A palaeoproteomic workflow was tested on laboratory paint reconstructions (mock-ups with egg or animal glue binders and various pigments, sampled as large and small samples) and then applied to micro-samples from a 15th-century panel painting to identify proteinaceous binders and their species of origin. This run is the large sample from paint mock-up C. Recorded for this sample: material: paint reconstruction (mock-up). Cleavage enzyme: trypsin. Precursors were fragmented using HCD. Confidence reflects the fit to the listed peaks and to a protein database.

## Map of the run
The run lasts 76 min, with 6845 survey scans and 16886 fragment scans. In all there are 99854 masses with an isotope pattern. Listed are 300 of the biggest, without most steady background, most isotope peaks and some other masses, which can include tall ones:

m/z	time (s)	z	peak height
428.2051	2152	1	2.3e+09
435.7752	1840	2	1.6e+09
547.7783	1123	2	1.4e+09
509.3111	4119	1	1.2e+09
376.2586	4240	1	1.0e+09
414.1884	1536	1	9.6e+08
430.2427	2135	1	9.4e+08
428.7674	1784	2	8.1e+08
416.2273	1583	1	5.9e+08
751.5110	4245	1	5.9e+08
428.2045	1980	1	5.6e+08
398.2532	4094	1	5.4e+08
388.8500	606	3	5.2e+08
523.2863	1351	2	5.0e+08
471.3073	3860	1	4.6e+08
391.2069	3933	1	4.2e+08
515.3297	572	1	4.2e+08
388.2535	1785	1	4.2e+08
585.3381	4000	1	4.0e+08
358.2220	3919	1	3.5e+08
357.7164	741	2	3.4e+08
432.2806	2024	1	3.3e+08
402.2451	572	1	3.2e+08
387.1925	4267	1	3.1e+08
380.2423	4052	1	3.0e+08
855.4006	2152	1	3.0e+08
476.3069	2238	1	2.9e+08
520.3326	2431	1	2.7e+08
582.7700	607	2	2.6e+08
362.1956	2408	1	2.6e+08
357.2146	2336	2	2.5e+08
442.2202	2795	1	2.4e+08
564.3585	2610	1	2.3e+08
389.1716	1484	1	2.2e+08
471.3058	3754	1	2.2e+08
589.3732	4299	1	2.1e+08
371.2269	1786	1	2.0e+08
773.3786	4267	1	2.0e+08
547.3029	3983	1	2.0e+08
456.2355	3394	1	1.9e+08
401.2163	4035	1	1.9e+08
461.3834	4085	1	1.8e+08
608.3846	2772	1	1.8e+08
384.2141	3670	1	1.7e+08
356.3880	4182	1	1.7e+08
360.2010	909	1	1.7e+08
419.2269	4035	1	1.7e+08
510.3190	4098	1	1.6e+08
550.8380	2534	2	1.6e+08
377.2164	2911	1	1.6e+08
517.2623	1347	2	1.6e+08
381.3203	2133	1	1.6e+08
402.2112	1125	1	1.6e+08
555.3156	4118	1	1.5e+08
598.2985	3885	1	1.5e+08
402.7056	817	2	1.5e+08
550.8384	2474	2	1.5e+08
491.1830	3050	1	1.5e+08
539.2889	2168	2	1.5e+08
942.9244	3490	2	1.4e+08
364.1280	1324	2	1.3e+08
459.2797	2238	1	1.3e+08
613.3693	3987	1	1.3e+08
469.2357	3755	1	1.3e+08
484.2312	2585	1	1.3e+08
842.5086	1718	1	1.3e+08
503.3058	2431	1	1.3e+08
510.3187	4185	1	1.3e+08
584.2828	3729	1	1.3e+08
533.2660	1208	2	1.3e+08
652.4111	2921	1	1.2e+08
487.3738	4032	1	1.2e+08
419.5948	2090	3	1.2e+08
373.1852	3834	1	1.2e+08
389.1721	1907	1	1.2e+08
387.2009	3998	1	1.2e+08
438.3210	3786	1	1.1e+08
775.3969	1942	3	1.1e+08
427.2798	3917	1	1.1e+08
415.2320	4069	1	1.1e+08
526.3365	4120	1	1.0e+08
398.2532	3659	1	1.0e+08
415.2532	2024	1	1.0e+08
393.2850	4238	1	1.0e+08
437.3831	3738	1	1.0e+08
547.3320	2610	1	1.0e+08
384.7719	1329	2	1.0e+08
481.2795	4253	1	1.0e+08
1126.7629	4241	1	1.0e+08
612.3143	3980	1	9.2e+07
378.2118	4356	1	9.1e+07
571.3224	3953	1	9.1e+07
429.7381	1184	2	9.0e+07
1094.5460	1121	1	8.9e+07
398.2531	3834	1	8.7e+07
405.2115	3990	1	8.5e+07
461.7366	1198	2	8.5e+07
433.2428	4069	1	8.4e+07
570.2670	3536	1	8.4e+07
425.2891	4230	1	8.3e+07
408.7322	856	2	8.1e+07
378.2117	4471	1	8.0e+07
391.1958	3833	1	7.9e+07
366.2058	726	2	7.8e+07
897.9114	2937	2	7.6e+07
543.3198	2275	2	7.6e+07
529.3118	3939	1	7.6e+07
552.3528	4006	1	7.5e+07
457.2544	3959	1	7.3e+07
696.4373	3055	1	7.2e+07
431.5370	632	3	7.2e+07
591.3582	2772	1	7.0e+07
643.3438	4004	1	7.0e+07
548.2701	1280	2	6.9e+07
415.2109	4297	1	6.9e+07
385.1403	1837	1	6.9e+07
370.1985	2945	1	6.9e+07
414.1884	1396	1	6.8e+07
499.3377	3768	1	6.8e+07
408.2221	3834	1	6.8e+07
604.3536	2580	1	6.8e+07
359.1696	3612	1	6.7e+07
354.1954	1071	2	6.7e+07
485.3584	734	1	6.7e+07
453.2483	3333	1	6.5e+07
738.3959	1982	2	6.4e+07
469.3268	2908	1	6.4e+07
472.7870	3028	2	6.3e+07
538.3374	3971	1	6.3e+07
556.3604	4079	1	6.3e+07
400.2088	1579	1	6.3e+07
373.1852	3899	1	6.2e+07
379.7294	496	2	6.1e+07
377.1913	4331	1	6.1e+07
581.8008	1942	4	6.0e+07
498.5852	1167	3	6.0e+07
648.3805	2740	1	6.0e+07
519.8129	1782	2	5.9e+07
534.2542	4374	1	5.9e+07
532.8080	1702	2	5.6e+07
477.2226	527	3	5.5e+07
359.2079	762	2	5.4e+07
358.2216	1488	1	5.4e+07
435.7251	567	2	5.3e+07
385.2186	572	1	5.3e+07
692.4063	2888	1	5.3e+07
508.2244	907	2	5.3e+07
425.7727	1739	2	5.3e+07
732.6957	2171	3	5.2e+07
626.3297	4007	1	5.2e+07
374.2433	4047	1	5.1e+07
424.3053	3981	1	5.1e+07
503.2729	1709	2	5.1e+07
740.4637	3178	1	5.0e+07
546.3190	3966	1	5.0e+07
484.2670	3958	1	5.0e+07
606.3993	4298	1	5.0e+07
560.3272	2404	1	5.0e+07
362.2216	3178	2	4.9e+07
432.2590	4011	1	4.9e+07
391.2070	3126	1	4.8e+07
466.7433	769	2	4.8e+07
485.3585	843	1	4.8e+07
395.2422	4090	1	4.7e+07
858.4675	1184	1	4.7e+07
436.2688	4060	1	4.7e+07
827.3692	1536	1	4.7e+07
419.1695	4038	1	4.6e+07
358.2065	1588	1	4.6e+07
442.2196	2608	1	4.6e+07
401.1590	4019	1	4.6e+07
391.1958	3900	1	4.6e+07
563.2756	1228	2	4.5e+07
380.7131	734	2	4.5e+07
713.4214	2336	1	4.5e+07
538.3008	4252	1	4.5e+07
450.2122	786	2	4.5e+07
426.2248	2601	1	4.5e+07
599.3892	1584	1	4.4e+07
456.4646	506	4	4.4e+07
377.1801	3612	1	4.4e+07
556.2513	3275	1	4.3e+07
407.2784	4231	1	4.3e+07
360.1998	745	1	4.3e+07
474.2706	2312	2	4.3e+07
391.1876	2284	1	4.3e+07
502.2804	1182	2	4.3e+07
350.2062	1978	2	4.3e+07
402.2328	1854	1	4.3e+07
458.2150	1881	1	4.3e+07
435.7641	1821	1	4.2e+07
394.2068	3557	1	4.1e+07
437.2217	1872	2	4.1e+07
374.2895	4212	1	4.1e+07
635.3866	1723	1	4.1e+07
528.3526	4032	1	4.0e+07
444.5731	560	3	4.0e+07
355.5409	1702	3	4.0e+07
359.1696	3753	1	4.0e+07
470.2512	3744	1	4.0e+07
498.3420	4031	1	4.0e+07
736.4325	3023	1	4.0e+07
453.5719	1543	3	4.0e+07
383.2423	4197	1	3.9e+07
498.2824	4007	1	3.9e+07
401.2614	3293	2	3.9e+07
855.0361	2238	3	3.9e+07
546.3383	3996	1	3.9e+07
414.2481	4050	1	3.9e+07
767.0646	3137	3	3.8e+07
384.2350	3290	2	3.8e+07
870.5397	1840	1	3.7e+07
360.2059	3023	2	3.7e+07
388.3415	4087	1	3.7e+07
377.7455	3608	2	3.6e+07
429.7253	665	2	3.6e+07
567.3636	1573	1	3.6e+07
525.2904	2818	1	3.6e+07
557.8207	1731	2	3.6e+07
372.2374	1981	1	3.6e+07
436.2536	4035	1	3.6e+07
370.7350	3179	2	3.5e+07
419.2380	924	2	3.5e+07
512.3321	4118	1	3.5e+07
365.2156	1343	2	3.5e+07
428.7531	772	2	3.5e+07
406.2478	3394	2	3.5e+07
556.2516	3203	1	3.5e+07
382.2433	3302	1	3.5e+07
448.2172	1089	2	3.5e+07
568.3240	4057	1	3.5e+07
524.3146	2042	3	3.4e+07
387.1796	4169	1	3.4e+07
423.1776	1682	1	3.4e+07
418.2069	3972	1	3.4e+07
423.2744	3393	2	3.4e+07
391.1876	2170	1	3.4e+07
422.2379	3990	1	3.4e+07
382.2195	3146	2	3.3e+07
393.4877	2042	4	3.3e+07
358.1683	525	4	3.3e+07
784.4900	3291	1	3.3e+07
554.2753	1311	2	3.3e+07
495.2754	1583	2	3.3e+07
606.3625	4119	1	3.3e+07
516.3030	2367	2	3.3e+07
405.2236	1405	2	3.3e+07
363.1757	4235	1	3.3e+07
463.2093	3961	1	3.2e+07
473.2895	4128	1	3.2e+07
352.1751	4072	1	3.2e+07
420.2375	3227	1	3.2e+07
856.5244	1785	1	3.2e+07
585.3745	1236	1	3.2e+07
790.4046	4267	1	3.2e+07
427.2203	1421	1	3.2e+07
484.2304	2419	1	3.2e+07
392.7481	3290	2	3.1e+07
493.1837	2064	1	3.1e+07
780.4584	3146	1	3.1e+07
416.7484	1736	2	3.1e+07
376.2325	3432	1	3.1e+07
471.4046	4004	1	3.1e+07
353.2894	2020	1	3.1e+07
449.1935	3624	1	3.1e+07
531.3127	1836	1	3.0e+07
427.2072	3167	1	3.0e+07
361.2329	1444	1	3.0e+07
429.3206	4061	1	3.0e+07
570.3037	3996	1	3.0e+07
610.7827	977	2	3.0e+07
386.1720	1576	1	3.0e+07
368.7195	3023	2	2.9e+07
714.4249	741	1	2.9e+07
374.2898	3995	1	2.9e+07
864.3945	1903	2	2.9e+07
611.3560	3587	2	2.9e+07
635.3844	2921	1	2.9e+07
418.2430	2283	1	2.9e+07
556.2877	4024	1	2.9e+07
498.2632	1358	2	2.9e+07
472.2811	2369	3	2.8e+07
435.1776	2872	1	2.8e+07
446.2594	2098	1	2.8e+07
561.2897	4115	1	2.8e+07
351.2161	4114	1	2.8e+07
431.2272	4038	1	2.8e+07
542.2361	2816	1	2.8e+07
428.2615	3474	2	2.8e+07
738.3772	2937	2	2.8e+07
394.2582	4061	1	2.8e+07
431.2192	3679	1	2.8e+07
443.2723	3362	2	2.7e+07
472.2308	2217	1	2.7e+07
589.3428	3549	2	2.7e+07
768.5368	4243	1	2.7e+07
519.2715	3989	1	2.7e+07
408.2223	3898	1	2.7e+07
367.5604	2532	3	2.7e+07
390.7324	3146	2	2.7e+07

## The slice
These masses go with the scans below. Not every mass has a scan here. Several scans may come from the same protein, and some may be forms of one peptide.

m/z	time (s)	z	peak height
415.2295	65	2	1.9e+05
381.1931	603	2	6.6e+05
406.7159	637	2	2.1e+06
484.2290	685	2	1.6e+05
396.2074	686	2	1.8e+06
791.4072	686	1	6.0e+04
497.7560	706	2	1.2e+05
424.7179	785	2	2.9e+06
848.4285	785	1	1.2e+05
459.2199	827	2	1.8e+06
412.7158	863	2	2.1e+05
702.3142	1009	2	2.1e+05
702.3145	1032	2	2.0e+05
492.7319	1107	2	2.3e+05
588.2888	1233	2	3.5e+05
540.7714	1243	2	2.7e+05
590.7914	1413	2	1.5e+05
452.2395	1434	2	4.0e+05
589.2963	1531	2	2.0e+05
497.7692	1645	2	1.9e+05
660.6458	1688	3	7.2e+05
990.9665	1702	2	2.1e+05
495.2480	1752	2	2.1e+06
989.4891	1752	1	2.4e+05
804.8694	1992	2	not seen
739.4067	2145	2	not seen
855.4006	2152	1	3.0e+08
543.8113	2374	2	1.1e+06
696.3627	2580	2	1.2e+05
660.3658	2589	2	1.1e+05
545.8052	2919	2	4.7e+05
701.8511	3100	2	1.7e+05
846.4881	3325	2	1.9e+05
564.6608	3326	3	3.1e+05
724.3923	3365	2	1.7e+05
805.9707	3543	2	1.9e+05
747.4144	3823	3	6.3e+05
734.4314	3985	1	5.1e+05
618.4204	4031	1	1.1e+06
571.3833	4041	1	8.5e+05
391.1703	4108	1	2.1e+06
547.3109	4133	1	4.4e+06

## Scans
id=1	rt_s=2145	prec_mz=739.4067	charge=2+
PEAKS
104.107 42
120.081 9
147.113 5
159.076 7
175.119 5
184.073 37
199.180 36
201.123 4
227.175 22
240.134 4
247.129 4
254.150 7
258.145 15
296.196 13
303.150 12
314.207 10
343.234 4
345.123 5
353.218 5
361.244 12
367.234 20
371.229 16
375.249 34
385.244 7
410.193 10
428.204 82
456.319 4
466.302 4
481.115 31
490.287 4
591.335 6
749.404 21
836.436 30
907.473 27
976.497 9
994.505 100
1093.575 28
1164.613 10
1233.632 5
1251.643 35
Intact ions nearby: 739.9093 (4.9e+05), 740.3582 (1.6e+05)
Peak annotations: 147.11 y1 +K, 361.24 y3 +TL, 490.29 y4 +E, 591.34 y5 +T, 749.40 y7 +GT, 836.44 y8 +S, 907.47 y9 +A, 994.51 y10 +S, 1093.58 y11 +V, 1164.61 y12 +A, 1251.64 y13 +S, 227.18 b2 +LL, 314.21 b3 +S, 385.24 b4 +A, 343.23 y3-18, 976.50 y10-18, 1233.63 y13-18, 296.20 b3-18, 367.23 b4-18, 466.30 b5-18, 199.18 a2, 159.08 int(SA), 201.12 int(LS), 240.13 int(SAV-18), 258.15 int(SAV), 371.23 int(LSAV)
Best match: LLSAVSASGTTETLK (confident)
From: Vitellogenin-2 (VTG2, P02845, Gallus gallus)

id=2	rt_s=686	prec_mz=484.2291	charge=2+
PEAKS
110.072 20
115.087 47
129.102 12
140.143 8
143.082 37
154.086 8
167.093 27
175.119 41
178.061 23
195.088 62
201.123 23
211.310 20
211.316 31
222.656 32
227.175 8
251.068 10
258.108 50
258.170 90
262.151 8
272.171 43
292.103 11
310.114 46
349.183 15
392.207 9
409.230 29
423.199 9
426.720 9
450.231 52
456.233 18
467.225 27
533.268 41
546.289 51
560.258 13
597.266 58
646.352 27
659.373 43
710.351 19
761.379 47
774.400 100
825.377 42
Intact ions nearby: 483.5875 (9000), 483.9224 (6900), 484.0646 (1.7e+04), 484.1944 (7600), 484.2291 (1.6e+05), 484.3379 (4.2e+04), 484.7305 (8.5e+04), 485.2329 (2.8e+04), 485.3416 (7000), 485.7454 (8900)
Peak annotations: 175.12 y1 +R, 262.15 y2 +S, 349.18 y3 +S, 450.23 y4 +T, 597.27 y5 +M[Oxidation], 710.35 y6 +L, 825.38 y7 +D, 143.08 b2 +AA, 258.11 b3 +D, 533.27 y5-64, 646.35 y6-64, 761.38 y7-64, 115.09 a2
Best match: AADLM[Oxidation]TSSR (confident)
From: Vitellogenin-2 (VTG2, P02845, Gallus gallus)

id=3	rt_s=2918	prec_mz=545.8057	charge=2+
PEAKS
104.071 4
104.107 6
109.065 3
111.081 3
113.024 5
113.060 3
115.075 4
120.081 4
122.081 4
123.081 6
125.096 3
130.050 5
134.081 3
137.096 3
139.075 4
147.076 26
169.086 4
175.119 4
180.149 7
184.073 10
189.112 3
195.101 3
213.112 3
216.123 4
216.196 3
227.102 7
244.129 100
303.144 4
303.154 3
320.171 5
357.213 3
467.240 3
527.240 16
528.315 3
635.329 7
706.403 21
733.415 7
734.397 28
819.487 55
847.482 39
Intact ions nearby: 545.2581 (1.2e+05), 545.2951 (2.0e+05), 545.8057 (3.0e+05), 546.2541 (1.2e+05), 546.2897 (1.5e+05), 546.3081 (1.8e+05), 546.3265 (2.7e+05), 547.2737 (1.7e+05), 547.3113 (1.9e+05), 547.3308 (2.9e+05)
Peak annotations: 147.08 y1 +Q, 244.13 y2 +P, 357.21 y3 +L, 320.17 b2 +YR, 467.24 b3 +F, 635.33 b5 +PA, 734.40 b6 +V, 847.48 b7 +L, 130.05 y1-17, 227.10 y2-17, 303.14 b2-17, 706.40 a6, 819.49 a7, 120.08 immonium F
Best match: YRFPAVLPQ (confident)
From: Vitellogenin-2 (VTG2, P02845, Gallus gallus)

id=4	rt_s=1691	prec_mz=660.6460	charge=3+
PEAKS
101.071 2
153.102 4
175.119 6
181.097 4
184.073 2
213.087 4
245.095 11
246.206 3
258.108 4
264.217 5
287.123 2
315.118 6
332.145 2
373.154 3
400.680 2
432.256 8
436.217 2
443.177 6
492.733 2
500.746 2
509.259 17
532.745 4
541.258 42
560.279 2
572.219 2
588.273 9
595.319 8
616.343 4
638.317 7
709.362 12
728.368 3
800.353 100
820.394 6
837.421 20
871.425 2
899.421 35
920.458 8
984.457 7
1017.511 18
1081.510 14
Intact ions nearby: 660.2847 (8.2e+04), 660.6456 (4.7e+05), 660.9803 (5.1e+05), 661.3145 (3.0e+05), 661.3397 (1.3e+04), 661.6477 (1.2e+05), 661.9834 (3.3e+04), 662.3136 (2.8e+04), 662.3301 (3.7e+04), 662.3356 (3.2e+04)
Peak annotations: 175.12 y1 +R, 432.26 y4 +GSL, 595.32 y5 +Y, 709.36 y6 +N, 837.42 y7 +Q, 984.46 y8 +M[Oxidation], 492.73 y8(2+), 1081.51 y9 +P, 541.26 y9(2+), 588.27 b6, 800.35 b8 +PD, 400.68 b8(2+), 899.42 b9 +V, 820.39 y7-17, 920.46 y8-64, 1017.51 y9-64, 509.26 y9-64(2+), 532.75 y9-17(2+), 560.28 a6, 871.43 a9, 213.09 int(PD), 245.10 int(PM[Oxidation]), 373.15 int(PM[Oxidation]Q), 101.07 immonium Q
Best match: SERGSAPDVPM[Oxidation]QNYGSLR (confident)
From: Vitellogenin-2 (VTG2, P02845, Gallus gallus)

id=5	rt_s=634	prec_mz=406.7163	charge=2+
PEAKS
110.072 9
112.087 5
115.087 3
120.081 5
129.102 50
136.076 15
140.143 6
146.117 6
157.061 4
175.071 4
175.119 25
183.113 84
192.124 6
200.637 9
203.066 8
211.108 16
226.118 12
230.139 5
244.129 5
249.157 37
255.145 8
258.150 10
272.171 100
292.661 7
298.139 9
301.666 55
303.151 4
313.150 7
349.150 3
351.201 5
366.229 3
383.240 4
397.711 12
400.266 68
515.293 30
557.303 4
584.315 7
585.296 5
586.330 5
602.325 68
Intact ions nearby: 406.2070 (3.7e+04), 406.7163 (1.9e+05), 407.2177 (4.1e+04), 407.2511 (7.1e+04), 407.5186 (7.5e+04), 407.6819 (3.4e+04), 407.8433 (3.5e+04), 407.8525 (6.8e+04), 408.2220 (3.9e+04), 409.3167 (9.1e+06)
Peak annotations: 175.12 y1 +R, 272.17 y2 +P, 400.27 y3 +K, 515.29 y4 +D, 258.15 y4(2+), 602.33 y5 +S, 301.67 y5(2+), 351.20 y6(2+) +V, 211.11 b2 +[Gln->pyro-Glu]-QV, 298.14 b3 +S, 255.15 y2-17, 383.24 y3-17, 584.32 y5-18, 585.30 y5-17, 292.66 y5-18(2+), 183.11 a2, 397.71 precursor-18(2+), 175.07 int(SD-28), 203.07 int(SD), 244.13 int(DK), 112.09 immonium R-17
Best match: [Gln->pyro-Glu]-QVSDKPR (confident)
From: Vitellogenin-2 (VTG2, P02845, Gallus gallus)

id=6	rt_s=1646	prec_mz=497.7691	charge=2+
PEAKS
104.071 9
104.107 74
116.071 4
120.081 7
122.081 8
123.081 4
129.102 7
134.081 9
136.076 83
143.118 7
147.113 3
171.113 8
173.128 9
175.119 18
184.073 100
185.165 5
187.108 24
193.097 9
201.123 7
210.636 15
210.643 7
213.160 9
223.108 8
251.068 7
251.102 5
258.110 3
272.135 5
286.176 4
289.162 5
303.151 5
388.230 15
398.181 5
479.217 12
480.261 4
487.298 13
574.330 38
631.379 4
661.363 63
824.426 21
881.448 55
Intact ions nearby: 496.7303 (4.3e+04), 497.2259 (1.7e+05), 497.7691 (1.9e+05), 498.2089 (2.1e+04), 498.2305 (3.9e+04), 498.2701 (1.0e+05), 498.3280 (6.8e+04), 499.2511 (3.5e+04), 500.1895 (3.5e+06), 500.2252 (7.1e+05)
Peak annotations: 175.12 y1 +R, 289.16 y2 +N, 388.23 y3 +V, 487.30 y4 +V, 574.33 y5 +S, 661.36 y6 +S, 824.43 y7 +Y, 881.45 y8 +G, 171.11 b2 +LG, 272.14 y2-17, 143.12 a2, 187.11 int(SV), 223.11 int(YS-28), 251.10 int(YS), 286.18 int(SVV), 136.08 immonium Y
Best match: LGYSSVVNR (confident)
From: Vitellogenin-2 (VTG2, P02845, Gallus gallus)

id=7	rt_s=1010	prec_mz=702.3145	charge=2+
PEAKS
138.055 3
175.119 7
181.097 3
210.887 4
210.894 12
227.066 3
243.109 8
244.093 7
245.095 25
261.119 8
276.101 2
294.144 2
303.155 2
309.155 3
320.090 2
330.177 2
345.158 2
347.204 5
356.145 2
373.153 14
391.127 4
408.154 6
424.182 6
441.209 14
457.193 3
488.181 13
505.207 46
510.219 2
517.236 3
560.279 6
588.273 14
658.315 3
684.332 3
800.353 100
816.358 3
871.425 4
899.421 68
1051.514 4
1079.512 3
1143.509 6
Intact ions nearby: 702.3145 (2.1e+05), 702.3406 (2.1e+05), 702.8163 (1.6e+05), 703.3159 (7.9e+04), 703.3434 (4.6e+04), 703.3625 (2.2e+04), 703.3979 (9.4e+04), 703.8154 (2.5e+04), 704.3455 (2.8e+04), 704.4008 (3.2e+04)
Compared with scan 4, the neutral mass is about 576.30 Da lighter. Recurring here: that scan's b6, b8 and b9. Moved by the same mass: scan 4's y7 to 261.12 (y2 here), y8 to 408.15 (y3 here), y9 to 505.21 (y4 here).
Peak annotations: 261.12 y2 +QN, 408.15 y3 +M[Oxidation], 505.21 y4 +P, 816.36 y7 +PDV, 517.24 b5, 588.27 b6 +A, 800.35 b8 +PD, 899.42 b9 +V, 1143.51 b11 +PM[Oxidation], 243.11 y2-18, 244.09 y2-17, 391.13 y3-17, 488.18 y4-17, 441.21 b9-18(2+), 1079.51 b11-64, 560.28 a6, 871.43 a9, 245.10 int(PM[Oxidation]), 276.10 int(M[Oxidation]Q), 373.15 int(PM[Oxidation]Q)
Best match: SERGSAPDVPM[Oxidation]QN (confident)
From: Vitellogenin-2 (VTG2, P02845, Gallus gallus)

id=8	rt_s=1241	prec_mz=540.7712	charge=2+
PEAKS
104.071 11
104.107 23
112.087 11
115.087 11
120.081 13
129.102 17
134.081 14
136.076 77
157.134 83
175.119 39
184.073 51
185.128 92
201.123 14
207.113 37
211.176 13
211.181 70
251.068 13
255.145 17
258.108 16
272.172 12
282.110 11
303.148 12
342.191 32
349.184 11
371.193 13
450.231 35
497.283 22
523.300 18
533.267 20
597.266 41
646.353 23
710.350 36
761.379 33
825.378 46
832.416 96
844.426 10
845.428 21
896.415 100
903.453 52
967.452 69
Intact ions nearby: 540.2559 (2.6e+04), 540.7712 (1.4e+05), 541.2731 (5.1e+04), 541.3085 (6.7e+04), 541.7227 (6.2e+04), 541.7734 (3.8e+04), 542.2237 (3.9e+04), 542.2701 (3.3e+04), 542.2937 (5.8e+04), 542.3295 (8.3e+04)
Compared with scan 2, the neutral mass is about 113.08 Da heavier. Recurring here: scan 2's y1, y3, y4, y5, y6 and y7. Shifted by that mass: that scan's b3 to 371.19 (b4 here).
Peak annotations: 175.12 y1 +R, 349.18 y3 +SS, 450.23 y4 +T, 597.27 y5 +M[Oxidation], 710.35 y6 +L, 825.38 y7 +D, 896.42 y8 +A, 967.45 y9 +A, 185.13 b2 +IA, 371.19 b4 +AD, 533.27 y5-64, 646.35 y6-64, 761.38 y7-64, 832.42 y8-64, 903.45 y9-64, 157.13 a2, 258.11 int(AAD), 112.09 immonium R-17
Best match: IAADLM[Oxidation]TSSR (confident)
From: Vitellogenin-2 (VTG2, P02845, Gallus gallus)

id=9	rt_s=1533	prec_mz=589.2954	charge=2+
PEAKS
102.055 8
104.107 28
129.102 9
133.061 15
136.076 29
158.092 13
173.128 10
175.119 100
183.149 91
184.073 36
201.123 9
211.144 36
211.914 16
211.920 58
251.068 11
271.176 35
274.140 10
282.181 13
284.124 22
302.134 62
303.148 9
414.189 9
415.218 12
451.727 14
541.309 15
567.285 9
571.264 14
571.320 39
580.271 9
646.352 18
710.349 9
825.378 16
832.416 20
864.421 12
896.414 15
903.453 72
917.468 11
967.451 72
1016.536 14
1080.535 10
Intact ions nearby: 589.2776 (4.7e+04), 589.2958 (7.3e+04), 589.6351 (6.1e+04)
Relative to scan 8, the neutral mass is about 97.05 Da heavier. Shared peaks include that scan's y1, y6, y7, y8 and y9. Shifted by that mass: that scan's b2 to 282.18 (b3 here).
Peak annotations: 175.12 y1 +R, 710.35 y6, 825.38 y7 +D, 896.41 y8 +A, 967.45 y9 +A, 1080.54 y10 +I, 211.14 b2 +PI, 282.18 b3 +A, 158.09 y1-17, 646.35 y6-64, 832.42 y8-64, 903.45 y9-64, 1016.54 y10-64, 183.15 a2
Best match: PIAADLM[Oxidation]TSSR (confident)
From: Vitellogenin-2 (VTG2, P02845, Gallus gallus)

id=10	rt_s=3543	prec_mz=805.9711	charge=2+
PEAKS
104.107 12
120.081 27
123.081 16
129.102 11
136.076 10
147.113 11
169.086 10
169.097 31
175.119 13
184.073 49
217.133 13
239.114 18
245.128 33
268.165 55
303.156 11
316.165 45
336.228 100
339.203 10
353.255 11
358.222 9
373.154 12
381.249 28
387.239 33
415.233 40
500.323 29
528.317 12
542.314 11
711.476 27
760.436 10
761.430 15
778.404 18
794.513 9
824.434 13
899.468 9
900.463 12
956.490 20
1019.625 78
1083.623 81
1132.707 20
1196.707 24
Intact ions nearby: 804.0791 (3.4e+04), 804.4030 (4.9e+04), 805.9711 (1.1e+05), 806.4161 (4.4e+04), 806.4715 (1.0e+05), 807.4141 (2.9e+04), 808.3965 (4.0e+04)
Peak annotations: 147.11 y1 +K, 711.48 y6, 1083.62 y9 +PQM[Oxidation], 542.31 y9(2+), 1196.71 y10 +L, 245.13 b2 +FP, 316.17 b3 +A, 415.23 b4 +V, 528.32 b5 +L, 900.46 b8 +PQM[Oxidation], 129.10 y1-18, 794.51 y7-64, 1019.63 y9-64, 1132.71 y10-64, 217.13 a2, 387.24 a4, 500.32 a5, 268.17 int(PAV), 339.20 int(LPQ), 373.15 int(PQM[Oxidation]), 381.25 int(PAVL), 120.08 immonium F
Best match: FPAVLPQM[Oxidation]PLQLIK (fairly confident)
From: Vitellogenin-2 (VTG2, P02845, Gallus gallus)

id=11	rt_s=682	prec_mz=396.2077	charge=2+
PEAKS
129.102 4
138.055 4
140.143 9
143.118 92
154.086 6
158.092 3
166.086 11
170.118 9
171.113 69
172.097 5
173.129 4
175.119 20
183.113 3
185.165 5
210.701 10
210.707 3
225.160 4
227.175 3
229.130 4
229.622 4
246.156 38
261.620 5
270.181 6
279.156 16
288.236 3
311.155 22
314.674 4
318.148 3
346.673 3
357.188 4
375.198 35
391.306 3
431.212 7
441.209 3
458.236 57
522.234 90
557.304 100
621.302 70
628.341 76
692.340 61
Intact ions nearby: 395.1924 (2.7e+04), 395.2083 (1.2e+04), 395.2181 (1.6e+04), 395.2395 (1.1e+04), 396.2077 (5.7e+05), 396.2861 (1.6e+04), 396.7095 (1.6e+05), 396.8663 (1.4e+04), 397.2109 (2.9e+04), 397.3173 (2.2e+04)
Peak annotations: 175.12 y1 +R, 246.16 y2 +A, 375.20 y3 +E, 522.23 y4 +M[Oxidation], 261.62 y4(2+), 621.30 y5 +V, 311.16 y5(2+), 692.34 y6 +A, 346.67 y6(2+), 171.11 b2 +VA, 270.18 b3 +V, 158.09 y1-17, 229.13 y2-17, 357.19 y3-18, 458.24 y4-64, 229.62 y4-64(2+), 557.30 y5-64, 279.16 y5-64(2+), 628.34 y6-64, 314.67 y6-64(2+), 143.12 a2, 318.15 int(AVM[Oxidation])
Best match: VAVM[Oxidation]EAR (confident)
From: Vitellogenin-2 (VTG2, P02845, Gallus gallus)

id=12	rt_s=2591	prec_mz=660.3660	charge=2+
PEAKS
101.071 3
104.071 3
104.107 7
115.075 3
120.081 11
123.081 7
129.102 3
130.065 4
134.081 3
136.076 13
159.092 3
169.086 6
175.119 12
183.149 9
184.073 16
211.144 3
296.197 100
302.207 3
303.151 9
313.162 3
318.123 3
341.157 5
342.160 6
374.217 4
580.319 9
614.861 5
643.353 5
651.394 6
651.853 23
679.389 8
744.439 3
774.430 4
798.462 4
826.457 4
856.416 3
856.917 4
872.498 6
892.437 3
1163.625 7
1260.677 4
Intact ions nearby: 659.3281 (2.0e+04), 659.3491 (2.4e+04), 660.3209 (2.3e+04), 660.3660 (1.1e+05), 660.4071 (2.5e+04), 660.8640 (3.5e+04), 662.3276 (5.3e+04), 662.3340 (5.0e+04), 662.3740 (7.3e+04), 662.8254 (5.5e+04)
Peak annotations: 175.12 y1 +R, 774.43 y6, 1163.63 y9 +FLE, 744.44 b6, 872.50 b7 +Q, 318.12 y2-17, 651.85 precursor-17(2+), 101.07 immonium Q, 120.08 immonium F
Best match: RFLEVVQLC[Carbamidomethyl]R (fairly confident)
From: Vitellogenin-2 (VTG2, P02845, Gallus gallus)

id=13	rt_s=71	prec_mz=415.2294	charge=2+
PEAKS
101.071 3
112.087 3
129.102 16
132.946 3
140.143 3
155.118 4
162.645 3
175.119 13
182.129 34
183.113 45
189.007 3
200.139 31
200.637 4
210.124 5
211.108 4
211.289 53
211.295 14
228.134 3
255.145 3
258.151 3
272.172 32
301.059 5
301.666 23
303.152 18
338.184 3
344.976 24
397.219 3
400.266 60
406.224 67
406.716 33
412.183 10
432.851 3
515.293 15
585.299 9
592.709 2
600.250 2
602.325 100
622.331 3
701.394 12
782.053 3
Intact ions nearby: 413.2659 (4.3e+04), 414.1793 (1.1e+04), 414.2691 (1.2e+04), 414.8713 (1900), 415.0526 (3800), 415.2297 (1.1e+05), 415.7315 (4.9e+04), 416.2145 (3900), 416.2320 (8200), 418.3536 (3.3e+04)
Relative to scan 5, this peptide measures about 17.03 Da heavier. The peaks in common include scan 5's y1, y2, y3, y4, y4(2+), y5 and y5(2+). Shifted by that mass: that scan's b2 to 228.13.
Peak annotations: 175.12 y1 +R, 272.17 y2 +P, 400.27 y3 +K, 515.29 y4 +D, 258.15 y4(2+), 602.33 y5 +S, 301.67 y5(2+), 701.39 y6 +V, 228.13 b2 +QV, 255.15 y2-17, 585.30 y5-17, 210.12 b2-18, 211.11 b2-17, 412.18 b4-18, 101.07 a1, 200.14 a2, 406.22 precursor-18(2+), 406.72 precursor-17(2+), 112.09 immonium R-17
Best match: QVSDKPR (confident)
From: Vitellogenin-2 (VTG2, P02845, Gallus gallus)

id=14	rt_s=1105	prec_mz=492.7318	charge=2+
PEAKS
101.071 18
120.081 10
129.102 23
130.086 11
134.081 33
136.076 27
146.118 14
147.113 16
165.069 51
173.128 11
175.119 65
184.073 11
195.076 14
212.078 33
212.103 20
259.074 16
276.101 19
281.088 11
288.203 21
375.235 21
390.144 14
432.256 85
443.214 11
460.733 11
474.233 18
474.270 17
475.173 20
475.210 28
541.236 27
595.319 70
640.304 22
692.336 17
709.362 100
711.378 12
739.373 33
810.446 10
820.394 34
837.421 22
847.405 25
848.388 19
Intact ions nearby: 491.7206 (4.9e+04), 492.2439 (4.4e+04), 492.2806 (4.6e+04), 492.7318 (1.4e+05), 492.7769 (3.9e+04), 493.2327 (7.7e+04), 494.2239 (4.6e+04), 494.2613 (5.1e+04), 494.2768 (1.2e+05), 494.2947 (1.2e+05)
Against scan 4, the neutral mass is about 995.47 Da lighter. The peaks in common include that scan's y1, y4, y5, y6 and y7.
Peak annotations: 175.12 y1 +R, 288.20 y2 +L, 375.24 y3 +S, 432.26 y4 +G, 595.32 y5 +Y, 709.36 y6 +N, 837.42 y7 +Q, 276.10 b2 +M[Oxidation]Q, 390.14 b3 +N, 692.34 y6-17, 820.39 y7-17, 212.10 b2-64, 259.07 b2-17, 460.73 precursor-64(2+), 101.07 immonium Q, 136.08 immonium Y
Best match: M[Oxidation]QNYGSLR (confident)
From: Vitellogenin-2 (VTG2, P02845, Gallus gallus)

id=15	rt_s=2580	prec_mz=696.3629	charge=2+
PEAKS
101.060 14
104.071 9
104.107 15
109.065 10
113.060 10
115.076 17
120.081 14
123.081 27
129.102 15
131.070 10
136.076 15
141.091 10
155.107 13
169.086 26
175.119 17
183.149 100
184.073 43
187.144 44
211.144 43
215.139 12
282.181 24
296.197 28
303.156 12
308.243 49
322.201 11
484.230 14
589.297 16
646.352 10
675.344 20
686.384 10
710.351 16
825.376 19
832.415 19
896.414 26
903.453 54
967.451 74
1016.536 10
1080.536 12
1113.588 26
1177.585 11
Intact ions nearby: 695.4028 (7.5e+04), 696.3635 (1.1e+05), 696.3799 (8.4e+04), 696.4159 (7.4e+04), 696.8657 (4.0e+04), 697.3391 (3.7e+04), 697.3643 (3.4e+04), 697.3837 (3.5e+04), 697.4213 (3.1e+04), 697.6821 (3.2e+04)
Compared with scan 9, the neutral mass is about 214.13 Da heavier. Recurring here: scan 9's y1, y6, y7, y8, y9 and y10.
Peak annotations: 175.12 y1 +R, 710.35 y6, 825.38 y7 +D, 896.41 y8 +A, 967.45 y9 +A, 484.23 y9(2+), 1080.54 y10 +I, 1177.59 y11 +P, 589.30 y11(2+), 215.14 b2 +TL, 646.35 y6-64, 832.42 y8-64, 903.45 y9-64, 1016.54 y10-64, 1113.59 y11-64, 187.14 a2, 282.18 int(PIA)
Best match: TLPIAADLM[Oxidation]TSSR (confident)
From: Vitellogenin-2 (VTG2, P02845, Gallus gallus)

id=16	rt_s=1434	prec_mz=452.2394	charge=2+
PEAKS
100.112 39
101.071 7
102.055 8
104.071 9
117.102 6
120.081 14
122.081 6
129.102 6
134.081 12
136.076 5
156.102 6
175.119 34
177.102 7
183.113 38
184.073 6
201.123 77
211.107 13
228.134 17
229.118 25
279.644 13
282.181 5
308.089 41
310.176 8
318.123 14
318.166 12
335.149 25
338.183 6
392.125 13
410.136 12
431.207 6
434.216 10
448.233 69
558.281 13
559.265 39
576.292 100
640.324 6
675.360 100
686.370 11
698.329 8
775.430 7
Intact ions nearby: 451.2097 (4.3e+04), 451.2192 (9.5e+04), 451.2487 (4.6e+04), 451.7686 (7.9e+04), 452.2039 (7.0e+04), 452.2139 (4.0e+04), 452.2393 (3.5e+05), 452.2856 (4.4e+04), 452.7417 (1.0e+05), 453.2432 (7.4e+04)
Peak annotations: 175.12 y1 +R, 335.15 y2 +C[Carbamidomethyl], 448.23 y3 +L, 576.29 y4 +Q, 675.36 y5 +V, 338.18 y5(2+), 229.12 b2 +EV, 318.12 y2-17, 431.21 y3-17, 558.28 y4-18, 559.27 y4-17, 211.11 b2-18, 310.18 b3-18, 102.06 a1, 201.12 a2, 228.13 int(VQ), 101.07 immonium Q
Best match: EVVQLC[Carbamidomethyl]R (confident)
From: Vitellogenin-2 (VTG2, P02845, Gallus gallus)

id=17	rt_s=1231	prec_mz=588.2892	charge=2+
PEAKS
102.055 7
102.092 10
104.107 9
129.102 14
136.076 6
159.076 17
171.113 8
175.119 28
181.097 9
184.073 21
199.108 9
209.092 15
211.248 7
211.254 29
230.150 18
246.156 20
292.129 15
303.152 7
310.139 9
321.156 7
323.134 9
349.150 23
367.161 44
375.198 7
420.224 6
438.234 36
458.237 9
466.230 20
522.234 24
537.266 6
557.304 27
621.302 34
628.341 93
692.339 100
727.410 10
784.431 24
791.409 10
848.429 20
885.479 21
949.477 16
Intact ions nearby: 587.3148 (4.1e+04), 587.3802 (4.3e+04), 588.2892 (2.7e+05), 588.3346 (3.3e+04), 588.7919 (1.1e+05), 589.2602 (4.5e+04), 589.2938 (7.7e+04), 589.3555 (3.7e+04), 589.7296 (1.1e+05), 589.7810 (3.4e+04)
Against scan 11, the neutral mass is about 384.16 Da heavier. The peaks in common include scan 11's y1, y2, y3, y4, y5 and y6.
Peak annotations: 175.12 y1 +R, 246.16 y2 +A, 375.20 y3 +E, 522.23 y4 +M[Oxidation], 621.30 y5 +V, 692.34 y6 +A, 791.41 y7 +V, 848.43 y8 +G, 949.48 y9 +T, 458.24 y4-64, 557.30 y5-64, 628.34 y6-64, 727.41 y7-64, 784.43 y8-64, 885.48 y9-64, 209.09 b2-18, 310.14 b3-18, 367.16 b4-18, 466.23 b5-18, 537.27 b6-18, 102.06 a1, 199.11 a2, 159.08 int(TG), 171.11 int(VA)
Best match: EPTGVAVM[Oxidation]EAR (confident)
From: Vitellogenin-2 (VTG2, P02845, Gallus gallus)

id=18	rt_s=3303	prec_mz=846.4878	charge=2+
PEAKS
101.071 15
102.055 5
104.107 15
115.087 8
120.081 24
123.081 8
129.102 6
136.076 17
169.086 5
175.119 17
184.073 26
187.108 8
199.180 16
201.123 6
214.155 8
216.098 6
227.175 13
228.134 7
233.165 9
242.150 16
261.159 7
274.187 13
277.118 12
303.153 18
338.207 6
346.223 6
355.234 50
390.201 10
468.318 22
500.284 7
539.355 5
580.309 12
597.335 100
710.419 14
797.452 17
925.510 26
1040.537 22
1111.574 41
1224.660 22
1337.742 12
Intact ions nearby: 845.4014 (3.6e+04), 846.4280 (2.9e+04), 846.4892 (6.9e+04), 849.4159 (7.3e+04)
Peak annotations: 175.12 y1 +R, 274.19 y2 +V, 500.28 y4 +PE, 597.34 y5 +P, 710.42 y6 +L, 797.45 y7 +S, 925.51 y8 +Q, 1040.54 y9 +D, 1111.57 y10 +A, 1224.66 y11 +L, 1337.74 y12 +I, 227.18 b2 +LI, 355.23 b3 +Q, 468.32 b4 +I, 580.31 y5-17, 338.21 b3-17, 199.18 a2, 201.12 int(SL), 214.16 int(IQ-28), 216.10 int(QS), 242.15 int(IQ), 101.07 immonium Q, 102.06 immonium E
Best match: LIQILADQSLPPEVR (confident)
From: Vitellogenin-2 (VTG2, P02845, Gallus gallus)

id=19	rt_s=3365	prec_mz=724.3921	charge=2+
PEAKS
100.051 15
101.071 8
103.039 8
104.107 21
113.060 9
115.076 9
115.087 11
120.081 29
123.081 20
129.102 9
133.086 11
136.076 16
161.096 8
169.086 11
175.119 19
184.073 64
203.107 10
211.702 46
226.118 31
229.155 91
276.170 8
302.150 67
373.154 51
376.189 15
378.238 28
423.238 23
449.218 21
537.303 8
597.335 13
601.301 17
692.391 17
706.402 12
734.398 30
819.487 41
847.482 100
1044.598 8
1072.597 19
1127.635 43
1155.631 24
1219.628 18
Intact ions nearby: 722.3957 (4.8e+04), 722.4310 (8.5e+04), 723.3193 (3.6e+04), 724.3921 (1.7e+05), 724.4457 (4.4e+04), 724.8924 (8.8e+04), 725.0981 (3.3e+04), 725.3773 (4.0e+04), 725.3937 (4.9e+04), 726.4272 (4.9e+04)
Relative to scan 3, the neutral mass is about 357.17 Da heavier. The peaks in common include that scan's b6 and b7. Moved by the same mass: scan 3's y2 to 601.30 (y5 here).
Peak annotations: 229.16 y2 +PL, 376.19 y3 +M[Oxidation], 601.30 y5 +PQ, 734.40 b6, 847.48 b7 +L, 1072.60 b9 +PQ, 1219.63 b10 +M[Oxidation], 537.30 y5-64, 1155.63 b10-64, 706.40 a6, 819.49 a7, 1044.60 a9, 692.39 precursor-64(2+), 373.15 int(PQM[Oxidation]), 101.07 immonium Q, 120.08 immonium F, 136.08 immonium Y
Best match: YRFPAVLPQM[Oxidation]PL (leaning)
From: Vitellogenin-2 (VTG2, P02845, Gallus gallus), if the peptide is right

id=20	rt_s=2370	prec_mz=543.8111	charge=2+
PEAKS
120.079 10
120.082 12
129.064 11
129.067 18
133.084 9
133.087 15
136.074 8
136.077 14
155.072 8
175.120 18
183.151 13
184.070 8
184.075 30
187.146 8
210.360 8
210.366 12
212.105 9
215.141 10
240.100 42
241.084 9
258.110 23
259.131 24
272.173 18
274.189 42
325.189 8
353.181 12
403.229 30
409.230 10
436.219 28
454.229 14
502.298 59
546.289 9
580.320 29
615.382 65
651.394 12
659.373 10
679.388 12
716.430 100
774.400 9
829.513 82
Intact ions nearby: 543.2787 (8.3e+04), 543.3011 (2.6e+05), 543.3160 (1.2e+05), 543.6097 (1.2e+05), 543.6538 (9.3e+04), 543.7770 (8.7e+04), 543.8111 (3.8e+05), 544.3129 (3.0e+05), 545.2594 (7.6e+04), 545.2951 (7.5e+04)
Peak annotations: 175.12 y1 +R, 274.19 y2 +V, 403.23 y3 +E, 502.30 y4 +V, 615.38 y5 +L, 716.43 y6 +T, 829.51 y7 +L, 258.11 b2 +Q[Deamidated]Q, 240.10 b2-18, 241.08 b2-17, 353.18 b3-18, 454.23 b4-18, 187.15 int(LT-28), 215.14 int(LT)
Best match: Q[Deamidated]QLTLVEVR (fairly confident); QQ[Deamidated]LTLVEVR (doubtful)
The site of the modification is ambiguous.
From: Vitellogenin-2 (VTG2, P02845, Gallus gallus)

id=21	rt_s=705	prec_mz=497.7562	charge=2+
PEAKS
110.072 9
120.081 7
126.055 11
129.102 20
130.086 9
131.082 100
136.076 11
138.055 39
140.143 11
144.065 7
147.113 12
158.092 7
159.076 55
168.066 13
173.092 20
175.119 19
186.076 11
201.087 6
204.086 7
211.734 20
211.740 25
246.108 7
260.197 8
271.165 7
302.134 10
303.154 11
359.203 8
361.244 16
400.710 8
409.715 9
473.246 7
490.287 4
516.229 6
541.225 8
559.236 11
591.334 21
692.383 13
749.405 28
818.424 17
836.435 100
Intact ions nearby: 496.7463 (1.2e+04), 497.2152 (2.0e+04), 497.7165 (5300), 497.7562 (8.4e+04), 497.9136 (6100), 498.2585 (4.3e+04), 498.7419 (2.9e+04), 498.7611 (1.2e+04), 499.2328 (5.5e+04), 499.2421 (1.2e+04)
Against scan 1, this peptide measures about 483.30 Da lighter. The peaks in common include that scan's y1, y3, y4, y5, y7 and y8.
Peak annotations: 147.11 y1 +K, 260.20 y2 +L, 361.24 y3 +T, 490.29 y4 +E, 591.33 y5 +T, 692.38 y6 +T, 749.41 y7 +G, 836.44 y8 +S, 159.08 b2 +SA, 246.11 b3 +S, 129.10 y1-18, 130.09 y1-17, 818.42 y8-18, 409.72 y8-18(2+), 131.08 a2
Best match: SASGTTETLK (confident)
From: Vitellogenin-2 (VTG2, P02845, Gallus gallus)

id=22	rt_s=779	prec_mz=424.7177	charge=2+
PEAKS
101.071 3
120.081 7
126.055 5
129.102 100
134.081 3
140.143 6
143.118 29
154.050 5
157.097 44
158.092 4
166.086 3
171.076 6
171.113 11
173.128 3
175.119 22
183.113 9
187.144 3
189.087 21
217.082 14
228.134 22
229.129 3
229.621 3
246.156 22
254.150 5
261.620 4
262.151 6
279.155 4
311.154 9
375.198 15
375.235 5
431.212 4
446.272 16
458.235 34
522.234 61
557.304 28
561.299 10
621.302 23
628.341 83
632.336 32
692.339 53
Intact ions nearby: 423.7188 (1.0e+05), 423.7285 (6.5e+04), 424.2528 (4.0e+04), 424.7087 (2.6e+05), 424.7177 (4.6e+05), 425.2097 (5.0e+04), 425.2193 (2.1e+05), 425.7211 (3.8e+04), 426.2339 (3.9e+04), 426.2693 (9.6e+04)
Compared with scan 11, the neutral mass is about 57.02 Da heavier. Shared peaks include that scan's y1, y2, y3, y4, y4(2+), y5, y5(2+) and y6. Shifted by that mass: scan 11's b2 to 228.13 (b3 here).
Peak annotations: 175.12 y1 +R, 246.16 y2 +A, 375.20 y3 +E, 522.23 y4 +M[Oxidation], 261.62 y4(2+), 621.30 y5 +V, 311.15 y5(2+), 692.34 y6 +A, 157.10 b2 +GV, 228.13 b3 +A, 158.09 y1-17, 229.13 y2-17, 458.24 y4-64, 229.62 y4-64(2+), 557.30 y5-64, 279.16 y5-64(2+), 628.34 y6-64, 129.10 a2, 143.12 int(VA-28), 171.11 int(VA)
Best match: GVAVM[Oxidation]EAR (confident)
From: Vitellogenin-2 (VTG2, P02845, Gallus gallus)

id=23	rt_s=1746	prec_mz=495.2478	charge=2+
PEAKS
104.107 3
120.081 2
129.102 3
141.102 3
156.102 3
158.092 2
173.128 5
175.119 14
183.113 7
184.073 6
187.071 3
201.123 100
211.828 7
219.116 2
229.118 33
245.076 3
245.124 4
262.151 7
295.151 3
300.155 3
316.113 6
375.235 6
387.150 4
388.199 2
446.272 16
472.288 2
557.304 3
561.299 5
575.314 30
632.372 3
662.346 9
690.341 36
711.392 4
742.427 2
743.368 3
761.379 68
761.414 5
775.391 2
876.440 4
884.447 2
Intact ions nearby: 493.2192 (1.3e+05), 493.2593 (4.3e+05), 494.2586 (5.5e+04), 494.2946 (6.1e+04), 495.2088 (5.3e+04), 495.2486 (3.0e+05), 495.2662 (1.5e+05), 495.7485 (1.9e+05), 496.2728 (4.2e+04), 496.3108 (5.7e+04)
Peak annotations: 175.12 y1 +R, 262.15 y2 +S, 375.24 y3 +I, 446.27 y4 +A, 575.31 y5 +E, 690.34 y6 +D, 761.38 y7 +A, 229.12 b2 +DL, 300.16 b3 +A, 158.09 y1-17, 245.12 y2-17, 557.30 y5-18, 743.37 y7-18, 201.12 a2, 187.07 int(AD), 245.08 int(DE), 316.11 int(ADE), 387.15 int(ADEA)
Best match: DLADEAISR (confident)
From: Vitellogenin-2 (VTG2, P02845, Gallus gallus)

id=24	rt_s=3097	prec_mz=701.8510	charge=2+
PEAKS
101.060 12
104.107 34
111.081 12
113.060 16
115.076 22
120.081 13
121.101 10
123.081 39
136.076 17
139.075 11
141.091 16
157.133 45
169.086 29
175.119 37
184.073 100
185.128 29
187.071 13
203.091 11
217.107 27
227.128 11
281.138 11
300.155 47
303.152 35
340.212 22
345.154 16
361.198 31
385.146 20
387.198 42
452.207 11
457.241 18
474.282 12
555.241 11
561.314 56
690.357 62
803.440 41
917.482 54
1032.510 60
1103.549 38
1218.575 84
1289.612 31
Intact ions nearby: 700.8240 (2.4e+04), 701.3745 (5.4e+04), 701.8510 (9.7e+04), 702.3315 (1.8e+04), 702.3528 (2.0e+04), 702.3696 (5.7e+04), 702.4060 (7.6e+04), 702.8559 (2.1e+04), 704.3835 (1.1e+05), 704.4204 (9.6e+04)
Peak annotations: 175.12 y1 +R, 361.20 y2 +W, 474.28 y3 +I, 561.31 y4 +S, 690.36 y5 +E, 803.44 y6 +L, 917.48 y7 +N, 1032.51 y8 +D, 1103.55 y9 +A, 1218.58 y10 +N[Deamidated], 1289.61 y11 +A, 185.13 b2 +IA, 300.16 b3 +N[Deamidated], 157.13 a2, 187.07 int(AN[Deamidated])
Best match: IAN[Deamidated]ADNLESIWR (confident)
From: Vitellogenin-2 (VTG2, P02845, Gallus gallus)

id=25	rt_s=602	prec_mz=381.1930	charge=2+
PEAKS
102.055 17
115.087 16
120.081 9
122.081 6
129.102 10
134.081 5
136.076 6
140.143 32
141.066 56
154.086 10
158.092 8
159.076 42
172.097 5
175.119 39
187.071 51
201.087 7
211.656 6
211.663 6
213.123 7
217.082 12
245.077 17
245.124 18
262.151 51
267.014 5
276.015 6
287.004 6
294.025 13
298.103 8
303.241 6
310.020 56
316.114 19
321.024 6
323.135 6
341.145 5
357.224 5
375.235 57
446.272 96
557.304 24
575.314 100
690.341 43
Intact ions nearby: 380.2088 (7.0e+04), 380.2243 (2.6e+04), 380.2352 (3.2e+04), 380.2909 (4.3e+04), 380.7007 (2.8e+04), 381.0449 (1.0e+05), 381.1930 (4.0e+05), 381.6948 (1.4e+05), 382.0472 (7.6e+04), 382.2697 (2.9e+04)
Compared with scan 23, the neutral mass is about 228.11 Da lighter. The peaks in common include scan 23's y1, y2, y3, y4, y5 and y6.
Peak annotations: 175.12 y1 +R, 262.15 y2 +S, 375.24 y3 +I, 446.27 y4 +A, 575.31 y5 +E, 690.34 y6 +D, 187.07 b2 +AD, 316.11 b3 +E, 158.09 y1-17, 245.12 y2-17, 357.22 y3-18, 557.30 y5-18, 298.10 b3-18, 159.08 a2, 201.09 int(EA), 217.08 int(DE-28), 245.08 int(DE), 102.06 immonium E
Best match: ADEAISR (confident)
From: Vitellogenin-2 (VTG2, P02845, Gallus gallus)

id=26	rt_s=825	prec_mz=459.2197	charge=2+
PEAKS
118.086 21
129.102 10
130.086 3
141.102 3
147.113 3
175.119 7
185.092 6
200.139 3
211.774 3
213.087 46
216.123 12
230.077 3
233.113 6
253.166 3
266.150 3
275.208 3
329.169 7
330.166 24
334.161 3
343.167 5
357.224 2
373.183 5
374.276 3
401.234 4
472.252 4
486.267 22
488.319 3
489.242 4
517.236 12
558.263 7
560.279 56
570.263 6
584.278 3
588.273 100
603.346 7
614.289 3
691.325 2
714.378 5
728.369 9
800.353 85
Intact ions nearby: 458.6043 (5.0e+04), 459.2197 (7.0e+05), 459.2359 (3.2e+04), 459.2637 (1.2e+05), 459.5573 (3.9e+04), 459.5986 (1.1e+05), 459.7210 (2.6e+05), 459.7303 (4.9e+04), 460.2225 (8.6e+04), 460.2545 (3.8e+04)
Relative to scan 7, this peptide measures about 486.19 Da lighter. Recurring here: that scan's b5, b6 and b8. Moved by the same mass: scan 7's y7 to 330.17 (y3 here).
Peak annotations: 118.09 y1 +V, 233.11 y2 +D, 330.17 y3 +P, 373.18 b3 +SER, 517.24 b5 +GS, 588.27 b6 +A, 343.17 b7(2+) +P, 800.35 b8 +D, 570.26 b6-18, 334.16 b7-18(2+), 489.24 a5, 560.28 a6, 185.09 int(PD-28), 213.09 int(PD)
Best match: SERGSAPDV (confident)
From: Vitellogenin-2 (VTG2, P02845, Gallus gallus)

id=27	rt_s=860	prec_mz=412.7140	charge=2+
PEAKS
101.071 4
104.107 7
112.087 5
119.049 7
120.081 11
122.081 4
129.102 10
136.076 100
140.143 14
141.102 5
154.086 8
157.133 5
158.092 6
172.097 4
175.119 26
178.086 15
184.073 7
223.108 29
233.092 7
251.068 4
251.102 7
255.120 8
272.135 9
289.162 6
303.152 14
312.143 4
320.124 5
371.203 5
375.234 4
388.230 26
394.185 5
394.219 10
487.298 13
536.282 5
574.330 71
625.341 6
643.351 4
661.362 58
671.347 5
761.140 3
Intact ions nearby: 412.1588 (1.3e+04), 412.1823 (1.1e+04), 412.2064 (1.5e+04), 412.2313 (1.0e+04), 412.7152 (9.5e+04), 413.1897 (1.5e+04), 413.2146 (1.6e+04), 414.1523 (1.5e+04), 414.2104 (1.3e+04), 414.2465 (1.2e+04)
Relative to scan 6, this peptide measures about 170.11 Da lighter. The peaks in common include scan 6's y1, y2, y3, y4, y5 and y6.
Peak annotations: 175.12 y1 +R, 289.16 y2 +N, 388.23 y3 +V, 487.30 y4 +V, 574.33 y5 +S, 661.36 y6 +S, 251.10 b2 +YS, 158.09 y1-17, 272.14 y2-17, 371.20 y3-17, 643.35 y6-18, 233.09 b2-18, 320.12 b3-18, 223.11 a2, 112.09 immonium R-17, 136.08 immonium Y
Best match: YSSVVNR (fairly confident)
From: Vitellogenin-2 (VTG2, P02845, Gallus gallus)

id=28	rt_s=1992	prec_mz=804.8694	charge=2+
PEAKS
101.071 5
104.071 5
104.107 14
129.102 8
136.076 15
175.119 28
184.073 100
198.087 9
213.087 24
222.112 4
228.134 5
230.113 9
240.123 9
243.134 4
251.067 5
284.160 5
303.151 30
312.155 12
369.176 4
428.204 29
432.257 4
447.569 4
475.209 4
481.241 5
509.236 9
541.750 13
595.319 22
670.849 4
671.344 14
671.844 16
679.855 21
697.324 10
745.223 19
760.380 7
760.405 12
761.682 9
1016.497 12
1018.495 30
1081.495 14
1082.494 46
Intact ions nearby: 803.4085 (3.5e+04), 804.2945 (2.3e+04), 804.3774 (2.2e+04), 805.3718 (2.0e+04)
Compared with scan 4, this peptide measures about 371.19 Da lighter. Recurring here: that scan's y1, y4 and y5.
Peak annotations: 175.12 y1 +R, 432.26 y4 +GSL, 595.32 y5 +Y, 1082.49 y9, 541.75 y9(2+), 697.32 y12(2+) +PDV, 1018.50 y9-64, 198.09 b3-18, 509.24 b6-18, 312.16 int(PDV), 101.07 immonium Q, 136.08 immonium Y
Best match: GSAPDVPM[Oxidation]QN[Deamidated]YGSLR (leaning); GSAPDVPM[Oxidation]Q[Deamidated]NYGSLR (doubtful)
The site of the modification is ambiguous.
From: Vitellogenin-2 (VTG2, P02845, Gallus gallus)

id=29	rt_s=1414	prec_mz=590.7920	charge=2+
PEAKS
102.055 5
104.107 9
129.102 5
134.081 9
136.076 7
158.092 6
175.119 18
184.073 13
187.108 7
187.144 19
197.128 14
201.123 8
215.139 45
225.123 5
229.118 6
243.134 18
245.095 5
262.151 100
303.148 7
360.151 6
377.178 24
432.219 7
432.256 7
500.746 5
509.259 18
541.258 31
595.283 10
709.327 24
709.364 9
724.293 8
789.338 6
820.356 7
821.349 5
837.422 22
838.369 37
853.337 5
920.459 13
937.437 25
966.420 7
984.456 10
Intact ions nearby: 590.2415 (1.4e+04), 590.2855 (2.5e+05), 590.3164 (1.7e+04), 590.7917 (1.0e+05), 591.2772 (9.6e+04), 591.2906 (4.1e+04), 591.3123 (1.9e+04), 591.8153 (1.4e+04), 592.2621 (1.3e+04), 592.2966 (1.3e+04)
Relative to scan 14, the neutral mass is about 196.12 Da heavier. Shared peaks include that scan's y1, y4, y6 and y7.
Peak annotations: 175.12 y1 +R, 432.26 y4 +GSL, 709.36 y6 +NY, 837.42 y7 +Q, 984.46 y8 +M[Oxidation], 541.26 y9(2+) +P, 197.13 b2 +VP, 158.09 y1-17, 920.46 y8-64, 509.26 y9-64(2+), 136.08 immonium Y
Best match: VPM[Oxidation]QNYGSLR (confident)
From: Vitellogenin-2 (VTG2, P02845, Gallus gallus)

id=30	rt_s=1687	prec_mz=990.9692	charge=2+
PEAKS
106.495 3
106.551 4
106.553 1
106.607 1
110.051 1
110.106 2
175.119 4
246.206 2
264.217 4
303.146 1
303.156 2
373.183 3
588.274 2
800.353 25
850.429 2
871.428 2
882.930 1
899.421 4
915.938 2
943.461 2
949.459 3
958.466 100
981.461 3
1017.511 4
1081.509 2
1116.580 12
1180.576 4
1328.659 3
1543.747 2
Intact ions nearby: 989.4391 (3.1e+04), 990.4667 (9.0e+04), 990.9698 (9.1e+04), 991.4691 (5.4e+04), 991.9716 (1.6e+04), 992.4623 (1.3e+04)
Peak annotations: 175.12 y1 +R, 1081.51 y9, 1180.58 y10 +V, 373.18 b3 +SER, 588.27 b6 +GSA, 800.35 b8 +PD, 899.42 b9 +V, 1017.51 y9-64, 1116.58 y10-64, 1328.66 y12-64, 1543.75 y15-64, 871.43 a9, 958.47 precursor-64(2+), 981.46 precursor-18(2+)
Best match: SERGSAPDVPM[Oxidation]QNYGSLR selected as M+1 (fairly confident)
From: Vitellogenin-2 (VTG2, P02845, Gallus gallus)

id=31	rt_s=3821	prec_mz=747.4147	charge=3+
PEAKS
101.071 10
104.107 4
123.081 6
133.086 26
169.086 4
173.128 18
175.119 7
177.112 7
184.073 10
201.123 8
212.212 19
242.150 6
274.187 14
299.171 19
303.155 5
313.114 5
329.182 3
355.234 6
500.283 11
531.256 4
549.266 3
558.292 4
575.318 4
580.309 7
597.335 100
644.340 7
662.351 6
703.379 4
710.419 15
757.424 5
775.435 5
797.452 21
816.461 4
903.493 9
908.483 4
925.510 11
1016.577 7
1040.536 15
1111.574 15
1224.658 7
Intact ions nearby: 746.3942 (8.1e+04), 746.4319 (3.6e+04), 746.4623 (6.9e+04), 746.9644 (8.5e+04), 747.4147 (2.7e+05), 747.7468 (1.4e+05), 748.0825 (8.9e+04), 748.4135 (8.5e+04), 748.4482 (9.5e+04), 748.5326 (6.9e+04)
Against scan 18, this peptide measures about 548.26 Da heavier. Shared peaks include that scan's y4, y5, y6, y7, y8, y9, y10 and y11. Shifted by that mass: scan 18's b2 to 775.44 (b7 here), b3 to 903.49 (b8 here), b4 to 1016.58 (b9 here).
Peak annotations: 175.12 y1 +R, 274.19 y2 +V, 500.28 y4 +PE, 597.34 y5 +P, 299.17 y5(2+), 710.42 y6 +L, 797.45 y7 +S, 925.51 y8 +Q, 1040.54 y9 +D, 1111.57 y10 +A, 1224.66 y11 +L, 201.12 b2 +TV, 329.18 b3 +Q, 549.27 b5 +GY, 662.35 b6 +L, 775.44 b7 +I, 903.49 b8 +Q, 1016.58 b9 +I, 580.31 y5-17, 908.48 y8-17, 531.26 b5-18, 644.34 b6-18, 757.42 b7-18, 173.13 a2, 242.15 int(IQ), 355.23 int(LIQ), 101.07 immonium Q
Best match: TVQGYLIQILADQSLPPEVR (confident)
From: Vitellogenin-2 (VTG2, P02845, Gallus gallus)

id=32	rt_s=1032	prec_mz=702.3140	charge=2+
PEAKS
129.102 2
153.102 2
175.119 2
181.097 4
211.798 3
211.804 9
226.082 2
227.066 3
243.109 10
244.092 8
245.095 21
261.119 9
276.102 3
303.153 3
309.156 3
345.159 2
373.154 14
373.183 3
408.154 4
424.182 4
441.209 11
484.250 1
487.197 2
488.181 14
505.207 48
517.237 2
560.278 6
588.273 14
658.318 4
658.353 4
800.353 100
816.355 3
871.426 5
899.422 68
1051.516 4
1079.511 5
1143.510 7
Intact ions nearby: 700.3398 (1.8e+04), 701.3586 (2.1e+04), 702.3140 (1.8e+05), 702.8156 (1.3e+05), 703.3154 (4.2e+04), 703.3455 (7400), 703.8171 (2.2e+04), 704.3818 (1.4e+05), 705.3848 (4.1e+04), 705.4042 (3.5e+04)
Same precursor as scan 7 and at about the same time. The peaks in common include that scan's b6, b8, b9, b11, y2, y3, y4 and y7.
Peak annotations: 261.12 y2 +QN, 408.15 y3 +M[Oxidation], 505.21 y4 +P, 816.36 y7 +PDV, 373.18 b3 +SER, 517.24 b5 +GS, 588.27 b6 +A, 800.35 b8 +PD, 899.42 b9 +V, 1143.51 b11 +PM[Oxidation], 243.11 y2-18, 244.09 y2-17, 487.20 y4-18, 488.18 y4-17, 441.21 b9-18(2+), 1079.51 b11-64, 560.28 a6, 871.43 a9, 245.10 int(PM[Oxidation]), 276.10 int(M[Oxidation]Q), 373.15 int(PM[Oxidation]Q)
Best match: SERGSAPDVPM[Oxidation]QN (confident)
From: Vitellogenin-2 (VTG2, P02845, Gallus gallus)

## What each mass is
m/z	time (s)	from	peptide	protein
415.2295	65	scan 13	QVSDKPR	VTG2
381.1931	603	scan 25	ADEAISR	VTG2
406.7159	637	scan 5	[Gln->pyro-Glu]-QVSDKPR	VTG2
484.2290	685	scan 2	AADLM[Oxidation]TSSR	VTG2
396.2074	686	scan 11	VAVM[Oxidation]EAR	VTG2
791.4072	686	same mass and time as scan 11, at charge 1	VAVM[Oxidation]EAR	VTG2
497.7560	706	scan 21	SASGTTETLK	VTG2
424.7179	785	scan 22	GVAVM[Oxidation]EAR	VTG2
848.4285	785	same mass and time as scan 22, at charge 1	GVAVM[Oxidation]EAR	VTG2
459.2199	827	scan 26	SERGSAPDV	VTG2
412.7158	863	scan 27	YSSVVNR	VTG2
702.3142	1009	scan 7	SERGSAPDVPM[Oxidation]QN	VTG2
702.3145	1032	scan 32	SERGSAPDVPM[Oxidation]QN	VTG2
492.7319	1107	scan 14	M[Oxidation]QNYGSLR	VTG2
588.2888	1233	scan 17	EPTGVAVM[Oxidation]EAR	VTG2
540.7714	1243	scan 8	IAADLM[Oxidation]TSSR	VTG2
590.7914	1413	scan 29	VPM[Oxidation]QNYGSLR	VTG2
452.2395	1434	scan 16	EVVQLC[Carbamidomethyl]R	VTG2
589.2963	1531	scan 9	PIAADLM[Oxidation]TSSR	VTG2
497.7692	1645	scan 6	LGYSSVVNR	VTG2
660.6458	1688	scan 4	SERGSAPDVPM[Oxidation]QNYGSLR	VTG2
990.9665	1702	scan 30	SERGSAPDVPM[Oxidation]QNYGSLR selected as M+1	VTG2
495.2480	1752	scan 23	DLADEAISR	VTG2
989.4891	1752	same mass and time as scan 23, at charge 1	DLADEAISR	VTG2
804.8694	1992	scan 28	GSAPDVPM[Oxidation]QN[Deamidated]YGSLR (site uncertain)	VTG2
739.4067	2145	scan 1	LLSAVSASGTTETLK	VTG2
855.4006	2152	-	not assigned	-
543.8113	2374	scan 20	Q[Deamidated]QLTLVEVR (site uncertain)	VTG2
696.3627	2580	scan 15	TLPIAADLM[Oxidation]TSSR	VTG2
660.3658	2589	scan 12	RFLEVVQLC[Carbamidomethyl]R	VTG2
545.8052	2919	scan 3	YRFPAVLPQ	VTG2
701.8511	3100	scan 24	IAN[Deamidated]ADNLESIWR	VTG2
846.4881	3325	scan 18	LIQILADQSLPPEVR	VTG2
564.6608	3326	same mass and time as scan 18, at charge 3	LIQILADQSLPPEVR	VTG2
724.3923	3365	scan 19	YRFPAVLPQM[Oxidation]PL (uncertain)	VTG2, if the peptide is right
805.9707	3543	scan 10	FPAVLPQM[Oxidation]PLQLIK	VTG2
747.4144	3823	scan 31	TVQGYLIQILADQSLPPEVR	VTG2
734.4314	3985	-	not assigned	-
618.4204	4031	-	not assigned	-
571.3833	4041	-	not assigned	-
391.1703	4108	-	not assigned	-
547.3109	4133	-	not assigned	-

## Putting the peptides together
- Scans 1, 2, 3, 4, 5, 6, 7, 8, 9, 10, 11, 12, 13, 14, 15, 16, 17, 18, 20, 21, 22, 23, 24, 25, 26, 27, 28, 29, 30, 31 and 32: 28 peptides of Vitellogenin-2 (VTG2, P02845, Gallus gallus). These scans cover residues 249-302, 332-360, 365-379, 412-424, 437-445, 463-471 and 532-551 of its 1850 residues. Scan 19 may belong here too.